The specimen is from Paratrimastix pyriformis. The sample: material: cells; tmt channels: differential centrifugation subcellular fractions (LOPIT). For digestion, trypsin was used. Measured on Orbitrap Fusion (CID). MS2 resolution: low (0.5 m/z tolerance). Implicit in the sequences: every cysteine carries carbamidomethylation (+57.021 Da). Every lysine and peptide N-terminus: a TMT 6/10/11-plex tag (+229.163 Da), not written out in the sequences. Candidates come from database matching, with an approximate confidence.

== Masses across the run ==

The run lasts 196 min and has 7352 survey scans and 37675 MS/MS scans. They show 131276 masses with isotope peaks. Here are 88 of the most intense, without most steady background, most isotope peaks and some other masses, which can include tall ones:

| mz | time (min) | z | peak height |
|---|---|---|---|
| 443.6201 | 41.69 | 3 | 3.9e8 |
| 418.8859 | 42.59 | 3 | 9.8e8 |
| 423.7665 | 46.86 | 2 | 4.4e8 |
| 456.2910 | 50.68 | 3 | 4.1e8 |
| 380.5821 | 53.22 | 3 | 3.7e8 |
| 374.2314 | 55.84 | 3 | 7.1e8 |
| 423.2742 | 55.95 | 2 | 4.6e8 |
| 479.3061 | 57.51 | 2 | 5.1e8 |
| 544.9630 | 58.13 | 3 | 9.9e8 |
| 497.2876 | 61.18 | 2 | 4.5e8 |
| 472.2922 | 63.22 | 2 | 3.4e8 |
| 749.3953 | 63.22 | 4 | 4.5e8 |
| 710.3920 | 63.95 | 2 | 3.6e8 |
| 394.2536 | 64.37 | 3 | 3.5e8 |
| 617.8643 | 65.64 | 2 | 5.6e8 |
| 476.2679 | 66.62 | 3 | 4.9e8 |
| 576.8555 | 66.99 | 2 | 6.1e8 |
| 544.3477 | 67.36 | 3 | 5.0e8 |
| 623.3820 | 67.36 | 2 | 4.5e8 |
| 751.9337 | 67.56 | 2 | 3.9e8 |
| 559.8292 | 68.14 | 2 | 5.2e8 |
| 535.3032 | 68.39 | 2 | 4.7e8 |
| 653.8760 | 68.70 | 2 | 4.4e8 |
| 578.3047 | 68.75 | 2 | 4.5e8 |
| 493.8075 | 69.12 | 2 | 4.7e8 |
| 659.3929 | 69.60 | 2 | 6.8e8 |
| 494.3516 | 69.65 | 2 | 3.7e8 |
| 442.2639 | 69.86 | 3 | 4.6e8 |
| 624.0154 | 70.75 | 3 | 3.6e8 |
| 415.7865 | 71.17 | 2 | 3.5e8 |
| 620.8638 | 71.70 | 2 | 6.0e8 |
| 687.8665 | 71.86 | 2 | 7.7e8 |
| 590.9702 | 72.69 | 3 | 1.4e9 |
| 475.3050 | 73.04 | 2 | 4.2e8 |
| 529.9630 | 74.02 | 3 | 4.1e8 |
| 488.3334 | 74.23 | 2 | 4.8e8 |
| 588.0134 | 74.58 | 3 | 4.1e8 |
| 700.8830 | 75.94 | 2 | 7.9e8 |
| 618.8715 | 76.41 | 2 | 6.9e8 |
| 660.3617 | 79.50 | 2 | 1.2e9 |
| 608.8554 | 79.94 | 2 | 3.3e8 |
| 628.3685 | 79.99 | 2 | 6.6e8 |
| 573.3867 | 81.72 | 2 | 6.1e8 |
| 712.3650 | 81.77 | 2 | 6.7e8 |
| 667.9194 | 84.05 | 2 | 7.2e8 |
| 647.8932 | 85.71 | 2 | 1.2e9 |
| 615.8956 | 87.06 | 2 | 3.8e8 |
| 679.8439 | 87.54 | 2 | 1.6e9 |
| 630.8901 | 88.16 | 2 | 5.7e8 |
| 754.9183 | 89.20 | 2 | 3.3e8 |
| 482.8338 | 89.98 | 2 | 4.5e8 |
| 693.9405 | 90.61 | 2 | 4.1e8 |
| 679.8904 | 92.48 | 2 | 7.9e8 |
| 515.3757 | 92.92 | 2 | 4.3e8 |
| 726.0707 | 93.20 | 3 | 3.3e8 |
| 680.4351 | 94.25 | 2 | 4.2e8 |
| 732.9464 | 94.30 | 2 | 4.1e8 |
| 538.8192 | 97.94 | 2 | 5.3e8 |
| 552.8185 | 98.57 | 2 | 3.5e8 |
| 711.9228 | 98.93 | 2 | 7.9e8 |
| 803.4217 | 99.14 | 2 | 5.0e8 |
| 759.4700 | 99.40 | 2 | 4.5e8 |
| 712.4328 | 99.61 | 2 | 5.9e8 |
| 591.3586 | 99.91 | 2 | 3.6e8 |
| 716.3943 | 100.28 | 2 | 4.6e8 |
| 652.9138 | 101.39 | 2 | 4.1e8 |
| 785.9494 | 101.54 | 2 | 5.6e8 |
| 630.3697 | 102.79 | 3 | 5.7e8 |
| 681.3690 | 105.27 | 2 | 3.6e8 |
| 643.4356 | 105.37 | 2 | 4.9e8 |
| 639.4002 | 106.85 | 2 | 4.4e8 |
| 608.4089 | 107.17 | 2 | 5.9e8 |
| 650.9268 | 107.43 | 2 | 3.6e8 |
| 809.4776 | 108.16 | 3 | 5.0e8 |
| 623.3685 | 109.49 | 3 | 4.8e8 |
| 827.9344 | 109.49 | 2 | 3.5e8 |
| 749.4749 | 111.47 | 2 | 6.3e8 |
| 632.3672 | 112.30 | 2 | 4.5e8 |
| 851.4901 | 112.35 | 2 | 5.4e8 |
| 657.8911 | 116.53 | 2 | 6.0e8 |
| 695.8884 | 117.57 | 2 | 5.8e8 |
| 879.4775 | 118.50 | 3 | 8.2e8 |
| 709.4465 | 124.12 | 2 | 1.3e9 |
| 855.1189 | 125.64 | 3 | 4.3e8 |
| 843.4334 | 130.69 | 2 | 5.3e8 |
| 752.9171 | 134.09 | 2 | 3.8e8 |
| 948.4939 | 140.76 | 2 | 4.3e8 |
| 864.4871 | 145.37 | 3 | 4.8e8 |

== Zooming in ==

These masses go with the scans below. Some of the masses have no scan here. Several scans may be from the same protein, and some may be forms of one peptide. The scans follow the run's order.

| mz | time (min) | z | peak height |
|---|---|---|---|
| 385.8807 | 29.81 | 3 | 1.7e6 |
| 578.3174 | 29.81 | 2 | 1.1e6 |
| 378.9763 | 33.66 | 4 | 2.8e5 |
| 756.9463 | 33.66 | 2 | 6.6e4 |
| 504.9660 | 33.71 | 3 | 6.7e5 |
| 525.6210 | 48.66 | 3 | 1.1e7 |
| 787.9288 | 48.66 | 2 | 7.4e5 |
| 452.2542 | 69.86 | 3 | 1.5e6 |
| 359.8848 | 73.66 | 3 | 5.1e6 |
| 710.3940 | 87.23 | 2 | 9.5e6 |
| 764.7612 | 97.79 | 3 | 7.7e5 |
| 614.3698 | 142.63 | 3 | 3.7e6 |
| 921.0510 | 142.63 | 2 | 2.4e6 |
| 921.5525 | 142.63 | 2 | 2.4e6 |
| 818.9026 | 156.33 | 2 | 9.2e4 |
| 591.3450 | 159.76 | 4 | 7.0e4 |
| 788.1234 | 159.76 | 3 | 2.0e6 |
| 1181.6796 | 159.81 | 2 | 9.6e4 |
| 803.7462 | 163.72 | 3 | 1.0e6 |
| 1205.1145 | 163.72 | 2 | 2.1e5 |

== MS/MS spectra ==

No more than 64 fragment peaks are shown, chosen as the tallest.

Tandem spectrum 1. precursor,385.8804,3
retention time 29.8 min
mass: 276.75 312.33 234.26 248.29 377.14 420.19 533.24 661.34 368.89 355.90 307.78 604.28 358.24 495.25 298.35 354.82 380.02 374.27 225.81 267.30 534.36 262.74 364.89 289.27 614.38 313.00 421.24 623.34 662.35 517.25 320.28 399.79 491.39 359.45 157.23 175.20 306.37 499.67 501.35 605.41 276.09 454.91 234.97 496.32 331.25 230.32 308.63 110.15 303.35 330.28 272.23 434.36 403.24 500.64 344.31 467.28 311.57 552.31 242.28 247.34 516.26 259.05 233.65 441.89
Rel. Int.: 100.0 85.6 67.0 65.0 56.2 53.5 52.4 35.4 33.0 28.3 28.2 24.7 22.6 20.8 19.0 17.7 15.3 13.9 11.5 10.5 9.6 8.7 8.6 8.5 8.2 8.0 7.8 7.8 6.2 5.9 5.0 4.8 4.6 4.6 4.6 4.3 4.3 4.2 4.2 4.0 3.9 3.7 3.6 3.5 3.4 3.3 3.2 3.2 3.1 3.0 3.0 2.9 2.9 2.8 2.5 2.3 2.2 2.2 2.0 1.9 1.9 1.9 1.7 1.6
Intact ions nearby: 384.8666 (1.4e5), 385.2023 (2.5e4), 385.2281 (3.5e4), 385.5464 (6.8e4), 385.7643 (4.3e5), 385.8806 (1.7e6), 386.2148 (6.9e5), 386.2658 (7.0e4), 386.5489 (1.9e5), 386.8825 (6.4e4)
First choice: QHGAIMNR (0.99)
What each peak is:
| m/z | ion |
|---|---|
| 175.20 | y1 |
| 289.27 | y2 |
| 420.19 | y3 |
| 533.24 | y4 |
| 267.30 | y4++ |
| 604.28 | y5 |
| 661.34 | y6 |
| 331.25 | y6++ |
| 399.79 | y7++ |
| 358.24 | b1 |
| 495.25 | b2 |
| 248.29 | b2++ |
| 552.31 | b3 |
| 276.75 | b3++ |
| 623.34 | b4 |
| 312.33 | b4++ |
| 368.89 | b5++ |
| 434.36 | b6++ |
| 491.39 | b7++ |
| 330.28 | a1 |
| 467.28 | a2 |
| 380.02 | p-H2O+++ |
| 110.15 | imm(H) |
| 421.24 | y3 iso1 |
| 496.32 | b2 iso1 |
| 534.36 | y4 iso1 |
| 662.35 | y6 iso1 |

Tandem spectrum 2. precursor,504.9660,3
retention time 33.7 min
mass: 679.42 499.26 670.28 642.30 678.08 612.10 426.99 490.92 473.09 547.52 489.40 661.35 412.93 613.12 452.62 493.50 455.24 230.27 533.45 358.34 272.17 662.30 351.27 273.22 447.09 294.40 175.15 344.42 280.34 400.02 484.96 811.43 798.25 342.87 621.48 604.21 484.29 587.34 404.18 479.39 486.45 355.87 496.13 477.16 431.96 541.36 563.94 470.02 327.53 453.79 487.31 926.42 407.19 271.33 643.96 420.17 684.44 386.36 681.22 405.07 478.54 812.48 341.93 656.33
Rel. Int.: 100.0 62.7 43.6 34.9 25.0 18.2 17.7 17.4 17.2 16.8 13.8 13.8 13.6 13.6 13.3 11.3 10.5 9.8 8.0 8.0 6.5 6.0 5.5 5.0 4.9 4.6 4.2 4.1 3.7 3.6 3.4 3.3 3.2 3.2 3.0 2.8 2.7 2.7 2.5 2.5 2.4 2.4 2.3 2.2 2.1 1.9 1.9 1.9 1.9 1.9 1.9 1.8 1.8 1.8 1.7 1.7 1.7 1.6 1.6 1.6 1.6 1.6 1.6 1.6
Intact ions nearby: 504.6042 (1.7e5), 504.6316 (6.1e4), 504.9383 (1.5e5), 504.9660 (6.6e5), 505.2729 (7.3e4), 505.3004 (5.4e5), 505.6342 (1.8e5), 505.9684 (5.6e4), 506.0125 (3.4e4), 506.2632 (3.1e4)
Compared with scan 1, the neutral mass is about 357.26 Da heavier. Shared peaks include scan 1's y1, y4, y6 and y7++. Moved by the same mass, divided by the ion's charge: that scan's b2++ to 426.99 (b3++ here), b3++ to 455.24 (b4++ here), b4++ to 490.92 (b5++ here), b5++ to 547.52 (b6++ here), b7++ to 670.28 (b8++ here).
First choice: KQHGAIMNR (0.99)
What each peak is:
| m/z | ion |
|---|---|
| 175.15 | y1 |
| 533.45 | y4 |
| 661.35 | y6 |
| 798.25 | y7 |
| 400.02 | y7++ |
| 358.34 | b2++ |
| 426.99 | b3++ |
| 455.24 | b4++ |
| 490.92 | b5++ |
| 547.52 | b6++ |
| 670.28 | b8++ |
| 272.17 | y2-NH3 |
| 499.26 | p-H2O+++ |
| 662.30 | y6 iso1 |

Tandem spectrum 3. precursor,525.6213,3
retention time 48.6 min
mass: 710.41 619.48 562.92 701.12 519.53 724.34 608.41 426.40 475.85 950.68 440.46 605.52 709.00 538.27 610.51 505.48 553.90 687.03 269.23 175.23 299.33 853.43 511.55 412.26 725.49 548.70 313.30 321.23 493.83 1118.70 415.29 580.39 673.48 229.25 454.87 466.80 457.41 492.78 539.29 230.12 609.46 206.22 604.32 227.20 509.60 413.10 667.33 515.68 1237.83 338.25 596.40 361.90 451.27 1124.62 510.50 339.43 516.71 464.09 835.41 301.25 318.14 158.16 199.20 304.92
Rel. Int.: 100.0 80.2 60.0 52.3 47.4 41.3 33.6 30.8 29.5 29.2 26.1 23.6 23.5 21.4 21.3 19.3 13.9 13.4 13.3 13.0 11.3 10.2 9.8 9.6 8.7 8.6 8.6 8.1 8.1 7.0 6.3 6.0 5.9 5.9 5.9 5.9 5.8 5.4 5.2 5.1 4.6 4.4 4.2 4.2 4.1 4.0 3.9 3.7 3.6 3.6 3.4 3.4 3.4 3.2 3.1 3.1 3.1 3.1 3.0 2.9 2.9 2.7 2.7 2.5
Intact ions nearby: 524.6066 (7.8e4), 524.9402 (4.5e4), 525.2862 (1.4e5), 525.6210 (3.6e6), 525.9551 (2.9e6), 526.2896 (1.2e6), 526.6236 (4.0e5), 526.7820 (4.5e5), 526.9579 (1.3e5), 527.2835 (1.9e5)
First choice: ARPAPEGESLYR (0.99)
What each peak is:
| m/z | ion |
|---|---|
| 175.23 | y1 |
| 338.25 | y2 |
| 451.27 | y3 |
| 538.27 | y4 |
| 667.33 | y5 |
| 724.34 | y6 |
| 853.43 | y7 |
| 950.68 | y8 |
| 475.85 | y8++ |
| 511.55 | y9++ |
| 1118.70 | y10 |
| 301.25 | b1 |
| 457.41 | b2 |
| 229.25 | b2++ |
| 313.30 | b4++ |
| 361.90 | b5++ |
| 426.40 | b6++ |
| 454.87 | b7++ |
| 519.53 | b8++ |
| 1124.62 | b9 |
| 562.92 | b9++ |
| 1237.83 | b10 |
| 619.48 | b10++ |
| 701.12 | b11++ |
| 158.16 | y1-NH3 |
| 321.23 | y2-NH3 |
| 835.41 | y7-H2O |
| 466.80 | y8-H2O++ |
| 608.41 | b4-NH3 |
| 553.90 | b9-H2O++ |
| 610.51 | b10-H2O++ |
| 539.29 | y4 iso1 |
| 609.46 | b4-NH3 iso1 |
| 725.49 | y6 iso1 |

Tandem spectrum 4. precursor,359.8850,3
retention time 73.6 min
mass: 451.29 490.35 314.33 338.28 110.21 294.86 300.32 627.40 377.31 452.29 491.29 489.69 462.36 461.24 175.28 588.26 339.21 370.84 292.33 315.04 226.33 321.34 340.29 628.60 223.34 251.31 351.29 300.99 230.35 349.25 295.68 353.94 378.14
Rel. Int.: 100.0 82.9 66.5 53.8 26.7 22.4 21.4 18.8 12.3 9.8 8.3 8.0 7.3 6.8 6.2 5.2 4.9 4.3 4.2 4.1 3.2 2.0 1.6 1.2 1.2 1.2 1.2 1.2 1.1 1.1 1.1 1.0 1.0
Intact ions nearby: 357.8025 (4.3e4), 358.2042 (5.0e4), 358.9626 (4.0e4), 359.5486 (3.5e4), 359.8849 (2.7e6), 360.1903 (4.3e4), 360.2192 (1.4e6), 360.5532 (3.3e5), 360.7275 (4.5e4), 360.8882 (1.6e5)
First choice: M[+15.9949]LVGTRR (0.45)
What each peak is:
| m/z | ion |
|---|---|
| 175.28 | y1 |
| 588.26 | y5 |
| 294.86 | y5++ |
| 377.31 | b1 |
| 490.35 | b2 |
| 315.04 | b4-H2O++ |
| 462.36 | a2 |
| 378.14 | b1 iso1 |
| 491.29 | b2 iso1 |

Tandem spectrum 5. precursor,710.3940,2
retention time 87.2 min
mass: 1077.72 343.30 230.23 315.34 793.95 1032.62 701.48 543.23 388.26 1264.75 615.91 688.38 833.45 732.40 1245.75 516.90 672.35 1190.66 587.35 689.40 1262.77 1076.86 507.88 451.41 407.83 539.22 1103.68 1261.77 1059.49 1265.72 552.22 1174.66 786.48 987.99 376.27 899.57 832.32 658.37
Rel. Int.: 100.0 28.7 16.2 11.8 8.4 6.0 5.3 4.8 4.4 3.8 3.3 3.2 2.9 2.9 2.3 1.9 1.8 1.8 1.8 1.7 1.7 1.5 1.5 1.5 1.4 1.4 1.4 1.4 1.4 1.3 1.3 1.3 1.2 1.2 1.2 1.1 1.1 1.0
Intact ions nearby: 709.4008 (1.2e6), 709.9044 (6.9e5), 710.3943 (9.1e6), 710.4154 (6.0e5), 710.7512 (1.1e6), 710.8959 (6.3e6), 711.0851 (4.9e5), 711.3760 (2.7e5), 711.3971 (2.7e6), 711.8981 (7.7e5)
First choice: IPFTGSAEAAAR (0.99)
What each peak is:
| m/z | ion |
|---|---|
| 388.26 | y4 |
| 732.40 | y8 |
| 833.45 | y9 |
| 1077.72 | y11 |
| 343.30 | b1 |
| 688.38 | b4 |
| 1032.62 | b8 |
| 1174.66 | b10 |
| 1245.75 | b11 |
| 315.34 | a1 |
| 701.48 | p-H2O++ |
| 689.40 | b4 iso1 |

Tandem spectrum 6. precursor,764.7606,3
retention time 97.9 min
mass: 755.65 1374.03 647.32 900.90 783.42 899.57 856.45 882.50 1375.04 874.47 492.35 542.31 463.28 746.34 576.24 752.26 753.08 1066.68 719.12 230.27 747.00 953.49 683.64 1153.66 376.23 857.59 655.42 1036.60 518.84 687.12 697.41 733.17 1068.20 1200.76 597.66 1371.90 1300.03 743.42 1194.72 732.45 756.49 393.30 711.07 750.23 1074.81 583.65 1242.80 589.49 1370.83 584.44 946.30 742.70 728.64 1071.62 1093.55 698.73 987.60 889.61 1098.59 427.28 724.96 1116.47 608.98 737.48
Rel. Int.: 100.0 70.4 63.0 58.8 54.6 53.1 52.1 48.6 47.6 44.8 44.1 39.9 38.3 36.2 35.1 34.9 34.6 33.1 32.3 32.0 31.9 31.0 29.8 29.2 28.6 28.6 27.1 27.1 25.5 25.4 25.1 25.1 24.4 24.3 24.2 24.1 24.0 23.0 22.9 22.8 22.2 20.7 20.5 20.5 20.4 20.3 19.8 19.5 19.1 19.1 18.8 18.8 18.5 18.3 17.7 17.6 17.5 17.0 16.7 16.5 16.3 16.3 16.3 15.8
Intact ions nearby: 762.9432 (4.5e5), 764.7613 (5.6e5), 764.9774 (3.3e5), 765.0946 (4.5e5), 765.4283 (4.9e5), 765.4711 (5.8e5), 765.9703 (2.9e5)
First choice: YVPPGLIETGHQQQLNLR (0.99)
What each peak is:
| m/z | ion |
|---|---|
| 899.57 | y7 |
| 1036.60 | y8 |
| 518.84 | y8++ |
| 1093.55 | y9 |
| 1194.72 | y10 |
| 597.66 | y10++ |
| 719.12 | y12++ |
| 900.90 | y16++ |
| 393.30 | b1 |
| 492.35 | b2 |
| 743.42 | b5 |
| 856.45 | b6 |
| 1098.59 | b8 |
| 697.41 | b11++ |
| 889.61 | b14++ |
| 946.30 | b15++ |
| 857.59 | b6 iso1 |

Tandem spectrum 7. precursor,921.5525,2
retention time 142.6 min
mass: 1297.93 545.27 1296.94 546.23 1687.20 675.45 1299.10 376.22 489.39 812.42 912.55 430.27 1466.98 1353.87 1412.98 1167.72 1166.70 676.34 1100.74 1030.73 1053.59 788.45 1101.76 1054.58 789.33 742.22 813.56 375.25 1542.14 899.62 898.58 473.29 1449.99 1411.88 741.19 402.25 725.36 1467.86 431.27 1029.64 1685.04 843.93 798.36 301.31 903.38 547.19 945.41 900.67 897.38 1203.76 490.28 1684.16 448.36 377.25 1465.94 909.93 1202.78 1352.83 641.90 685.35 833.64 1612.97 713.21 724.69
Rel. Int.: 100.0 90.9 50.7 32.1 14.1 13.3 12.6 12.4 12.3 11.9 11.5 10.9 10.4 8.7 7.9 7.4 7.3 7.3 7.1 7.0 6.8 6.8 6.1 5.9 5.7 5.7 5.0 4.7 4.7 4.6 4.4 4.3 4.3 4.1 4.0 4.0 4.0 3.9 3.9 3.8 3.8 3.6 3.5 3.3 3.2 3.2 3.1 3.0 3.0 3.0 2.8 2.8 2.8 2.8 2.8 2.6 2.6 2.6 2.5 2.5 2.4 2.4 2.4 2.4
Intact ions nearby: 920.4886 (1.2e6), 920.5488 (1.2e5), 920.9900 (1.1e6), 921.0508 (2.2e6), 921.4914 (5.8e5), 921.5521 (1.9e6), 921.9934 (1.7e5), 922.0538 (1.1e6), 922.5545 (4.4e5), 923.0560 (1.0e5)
First choice: AEDPVALQLWLK with an M+1 precursor (0.99)
What each peak is:
| m/z | ion |
|---|---|
| 376.22 | y1 |
| 489.39 | y2 |
| 675.45 | y3 |
| 788.45 | y4 |
| 1029.64 | y6 |
| 1100.74 | y7 |
| 1296.94 | y9 |
| 1411.88 | y10 |
| 301.31 | b1 |
| 430.27 | b2 |
| 545.27 | b3 |
| 812.42 | b6 |
| 1053.59 | b8 |
| 1166.70 | b9 |
| 1352.83 | b10 |
| 1465.94 | b11 |
| 898.58 | y5-H2O |
| 899.62 | y5-NH3 |
| 402.25 | a2 |
| 377.25 | y1 iso1 |
| 431.27 | b2 iso1 |
| 490.28 | y2 iso1 |
| 546.23 | b3 iso1 |
| 676.34 | y3 iso1 |
| 813.56 | b6 iso1 |
| 900.67 | y5-NH3 iso1 |
| 1101.76 | y7 iso1 |

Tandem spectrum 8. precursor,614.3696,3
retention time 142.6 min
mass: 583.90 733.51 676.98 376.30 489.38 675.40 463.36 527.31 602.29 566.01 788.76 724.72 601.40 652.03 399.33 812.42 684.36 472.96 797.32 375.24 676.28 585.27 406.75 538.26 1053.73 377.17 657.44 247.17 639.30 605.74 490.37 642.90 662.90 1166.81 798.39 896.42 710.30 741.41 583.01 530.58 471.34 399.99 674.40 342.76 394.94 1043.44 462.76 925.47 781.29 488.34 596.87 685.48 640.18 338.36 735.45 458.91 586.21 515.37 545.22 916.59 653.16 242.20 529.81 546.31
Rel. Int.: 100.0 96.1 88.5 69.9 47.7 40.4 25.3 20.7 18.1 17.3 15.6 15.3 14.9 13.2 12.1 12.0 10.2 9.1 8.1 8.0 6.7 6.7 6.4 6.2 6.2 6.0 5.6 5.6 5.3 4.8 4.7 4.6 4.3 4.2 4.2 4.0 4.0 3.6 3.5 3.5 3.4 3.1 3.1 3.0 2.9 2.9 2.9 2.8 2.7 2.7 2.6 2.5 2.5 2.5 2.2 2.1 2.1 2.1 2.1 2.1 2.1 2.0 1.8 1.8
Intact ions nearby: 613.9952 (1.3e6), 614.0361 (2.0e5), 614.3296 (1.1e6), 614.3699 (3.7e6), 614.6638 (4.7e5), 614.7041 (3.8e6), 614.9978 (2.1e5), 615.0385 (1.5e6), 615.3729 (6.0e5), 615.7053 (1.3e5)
First choice: AEDPVALQLWLK (0.99)
What each peak is:
| m/z | ion |
|---|---|
| 376.30 | y1 |
| 489.38 | y2 |
| 675.40 | y3 |
| 916.59 | y5 |
| 458.91 | y5++ |
| 515.37 | y6++ |
| 545.22 | b3 |
| 741.41 | b5 |
| 812.42 | b6 |
| 406.75 | b6++ |
| 925.47 | b7 |
| 463.36 | b7++ |
| 1053.73 | b8 |
| 1166.81 | b9 |
| 583.90 | b9++ |
| 676.98 | b10++ |
| 733.51 | b11++ |
| 471.34 | y2-H2O |
| 657.44 | y3-H2O |
| 724.72 | b11-H2O++ |
| 527.31 | b3-H2O or b8++ |
| 377.17 | y1 iso1 |
| 490.37 | y2 iso1 |
| 676.28 | y3 iso1 |

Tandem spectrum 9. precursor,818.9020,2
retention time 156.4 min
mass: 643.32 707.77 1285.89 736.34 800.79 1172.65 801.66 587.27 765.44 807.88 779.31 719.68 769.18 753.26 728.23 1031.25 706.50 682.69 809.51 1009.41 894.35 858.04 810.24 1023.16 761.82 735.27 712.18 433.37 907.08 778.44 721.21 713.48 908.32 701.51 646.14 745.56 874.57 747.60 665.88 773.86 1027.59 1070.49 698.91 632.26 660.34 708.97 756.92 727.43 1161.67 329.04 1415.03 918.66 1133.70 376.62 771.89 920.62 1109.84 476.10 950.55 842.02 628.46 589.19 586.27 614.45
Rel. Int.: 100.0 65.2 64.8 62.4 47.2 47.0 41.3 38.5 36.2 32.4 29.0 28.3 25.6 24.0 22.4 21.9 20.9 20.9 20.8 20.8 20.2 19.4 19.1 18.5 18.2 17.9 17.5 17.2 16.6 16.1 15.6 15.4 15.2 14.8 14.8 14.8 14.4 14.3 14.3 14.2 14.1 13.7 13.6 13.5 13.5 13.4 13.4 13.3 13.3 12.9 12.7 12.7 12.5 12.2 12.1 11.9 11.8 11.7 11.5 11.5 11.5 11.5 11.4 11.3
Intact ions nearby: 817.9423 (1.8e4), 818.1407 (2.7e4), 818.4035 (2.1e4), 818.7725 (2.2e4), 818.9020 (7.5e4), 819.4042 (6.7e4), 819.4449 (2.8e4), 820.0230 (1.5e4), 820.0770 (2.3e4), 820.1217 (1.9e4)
First choice: SSYVLDDYIEGF (0.99)
What each peak is:
| m/z | ion |
|---|---|
| 1070.49 | y9 |
| 779.31 | b5 |
| 894.35 | b6 |
| 1009.41 | b7 |
| 1172.65 | b8 |

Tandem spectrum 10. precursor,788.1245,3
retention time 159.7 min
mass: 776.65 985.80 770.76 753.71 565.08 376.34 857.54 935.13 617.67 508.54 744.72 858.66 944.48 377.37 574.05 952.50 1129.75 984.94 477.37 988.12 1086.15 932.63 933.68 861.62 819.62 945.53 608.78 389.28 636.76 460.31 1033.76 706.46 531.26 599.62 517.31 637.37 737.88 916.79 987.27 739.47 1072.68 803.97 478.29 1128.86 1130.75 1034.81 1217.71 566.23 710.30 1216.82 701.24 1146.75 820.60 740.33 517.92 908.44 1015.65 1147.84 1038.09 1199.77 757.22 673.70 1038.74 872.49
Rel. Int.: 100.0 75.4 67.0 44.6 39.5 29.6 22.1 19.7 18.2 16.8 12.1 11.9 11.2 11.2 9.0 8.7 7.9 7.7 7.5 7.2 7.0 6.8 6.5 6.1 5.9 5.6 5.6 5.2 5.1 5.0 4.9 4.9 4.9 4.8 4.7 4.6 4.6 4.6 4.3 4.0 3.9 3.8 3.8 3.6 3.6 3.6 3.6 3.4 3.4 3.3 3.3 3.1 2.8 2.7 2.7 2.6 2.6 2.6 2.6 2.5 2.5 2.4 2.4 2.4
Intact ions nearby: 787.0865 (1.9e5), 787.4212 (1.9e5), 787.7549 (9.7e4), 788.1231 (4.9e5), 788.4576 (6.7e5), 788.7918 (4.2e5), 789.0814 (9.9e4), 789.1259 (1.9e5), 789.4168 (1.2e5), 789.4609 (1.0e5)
First choice: VYTLLLTLSGQSSPAAAATLR (0.99)
What each peak is:
| m/z | ion |
|---|---|
| 389.28 | y3 |
| 460.31 | y4 |
| 531.26 | y5 |
| 770.76 | y8 |
| 857.54 | y9 |
| 944.48 | y10 |
| 1072.68 | y11 |
| 1129.75 | y12 |
| 706.46 | b4 |
| 819.62 | b5 |
| 932.63 | b6 |
| 1033.76 | b7 |
| 1146.75 | b8 |
| 574.05 | b8++ |
| 617.67 | b9++ |
| 753.71 | b12++ |
| 952.50 | b17++ |
| 1128.86 | b8-H2O |
| 744.72 | b12-H2O++ |
| 820.60 | b5 iso1 |
| 858.66 | y9 iso1 |
| 945.53 | y10 iso1 |
| 1034.81 | b7 iso1 |
| 1130.75 | y12 iso1 |
| 1147.84 | b8 iso1 |

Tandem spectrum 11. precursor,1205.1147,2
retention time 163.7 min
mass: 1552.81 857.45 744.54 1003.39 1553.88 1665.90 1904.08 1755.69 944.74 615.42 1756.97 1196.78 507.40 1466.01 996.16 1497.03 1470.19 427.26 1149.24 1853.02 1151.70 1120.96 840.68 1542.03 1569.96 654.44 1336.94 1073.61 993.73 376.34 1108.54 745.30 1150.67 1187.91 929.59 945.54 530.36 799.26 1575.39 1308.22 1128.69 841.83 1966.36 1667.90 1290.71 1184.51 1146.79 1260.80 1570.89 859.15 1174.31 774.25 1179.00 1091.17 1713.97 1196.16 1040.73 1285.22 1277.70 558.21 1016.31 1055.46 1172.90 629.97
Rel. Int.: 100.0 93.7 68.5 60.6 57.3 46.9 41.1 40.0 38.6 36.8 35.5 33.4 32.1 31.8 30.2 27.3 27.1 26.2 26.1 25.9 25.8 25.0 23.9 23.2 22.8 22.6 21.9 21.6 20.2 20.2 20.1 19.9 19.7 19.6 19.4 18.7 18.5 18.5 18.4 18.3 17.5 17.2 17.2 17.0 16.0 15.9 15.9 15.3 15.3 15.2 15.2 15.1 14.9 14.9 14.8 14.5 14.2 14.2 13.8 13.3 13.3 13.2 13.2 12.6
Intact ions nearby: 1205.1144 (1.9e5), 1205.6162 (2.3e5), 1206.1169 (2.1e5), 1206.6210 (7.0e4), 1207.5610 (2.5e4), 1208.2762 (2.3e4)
First choice: QSLGELSEEGFYWFMK (0.99)
What each peak is:
| m/z | ion |
|---|---|
| 376.34 | y1 |
| 507.40 | y2 |
| 654.44 | y3 |
| 1003.39 | y5 |
| 1150.67 | y6 |
| 1336.94 | y8 |
| 1466.01 | y9 |
| 1552.81 | y10 |
| 1665.90 | y11 |
| 558.21 | b3 |
| 615.42 | b4 |
| 744.54 | b5 |
| 857.45 | b6 |
| 944.74 | b7 |
| 1073.61 | b8 |
| 1569.96 | b12 |
| 1755.69 | b13 |
| 427.26 | b2-H2O |
| 530.36 | a3 |
| 840.68 | y4 or b6-NH3 |
| 1196.16 | p-H2O++ |
| 945.54 | b7 iso1 |
| 1553.88 | y10 iso1 |
| 1570.89 | b12 iso1 |

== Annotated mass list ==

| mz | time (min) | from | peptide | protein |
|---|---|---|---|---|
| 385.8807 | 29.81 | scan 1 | QHGAIMNR | Actin-binding protein F (A0ABQ8UXR4) |
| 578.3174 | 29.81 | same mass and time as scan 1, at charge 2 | QHGAIMNR | Actin-binding protein F (A0ABQ8UXR4) |
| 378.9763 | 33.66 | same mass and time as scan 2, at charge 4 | KQHGAIMNR | Actin-binding protein F (A0ABQ8UXR4) |
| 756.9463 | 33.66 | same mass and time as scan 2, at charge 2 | KQHGAIMNR | Actin-binding protein F (A0ABQ8UXR4) |
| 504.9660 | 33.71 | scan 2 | KQHGAIMNR | Actin-binding protein F (A0ABQ8UXR4) |
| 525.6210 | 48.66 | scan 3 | ARPAPEGESLYR | Actin-binding protein F (A0ABQ8UXR4) |
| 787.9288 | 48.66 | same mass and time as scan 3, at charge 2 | ARPAPEGESLYR | Actin-binding protein F (A0ABQ8UXR4) |
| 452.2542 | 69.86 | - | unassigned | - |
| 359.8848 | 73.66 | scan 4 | M[+15.9949]LVGTRR (only a guess) | tRNA-dihydrouridine(47) synthase [NAD(P)(+)] (A0ABQ8UD54), if the peptide is right |
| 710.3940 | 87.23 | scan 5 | IPFTGSAEAAAR | Actin-binding protein F (A0ABQ8UXR4) |
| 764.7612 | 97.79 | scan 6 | YVPPGLIETGHQQQLNLR | tRNA-dihydrouridine(47) synthase [NAD(P)(+)] (A0ABQ8UD54) |
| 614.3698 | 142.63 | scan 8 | AEDPVALQLWLK | Actin-binding protein F (A0ABQ8UXR4) |
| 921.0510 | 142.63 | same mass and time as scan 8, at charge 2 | AEDPVALQLWLK | Actin-binding protein F (A0ABQ8UXR4) |
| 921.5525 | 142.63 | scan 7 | AEDPVALQLWLK with an M+1 precursor | Actin-binding protein F (A0ABQ8UXR4) |
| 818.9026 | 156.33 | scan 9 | SSYVLDDYIEGF | Actin-binding protein F (A0ABQ8UXR4) |
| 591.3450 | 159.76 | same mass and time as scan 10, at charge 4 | VYTLLLTLSGQSSPAAAATLR | Actin-binding protein F (A0ABQ8UXR4) |
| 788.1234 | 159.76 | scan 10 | VYTLLLTLSGQSSPAAAATLR | Actin-binding protein F (A0ABQ8UXR4) |
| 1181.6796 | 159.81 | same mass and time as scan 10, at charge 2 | VYTLLLTLSGQSSPAAAATLR | Actin-binding protein F (A0ABQ8UXR4) |
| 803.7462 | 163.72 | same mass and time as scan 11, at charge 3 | QSLGELSEEGFYWFMK | Actin-binding protein F (A0ABQ8UXR4) |
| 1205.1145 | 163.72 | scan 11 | QSLGELSEEGFYWFMK | Actin-binding protein F (A0ABQ8UXR4) |

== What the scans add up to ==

- Scans 1, 2, 3, 5, 7, 8, 9, 10 and 11: 8 peptides of Actin-binding protein F (PAPYR_115, A0ABQ8UXR4). These scans cover residues 166-181, 188-196, 326-337, 442-453, 947-958, 1248-1259 and 1328-1348 of its 2416 residues.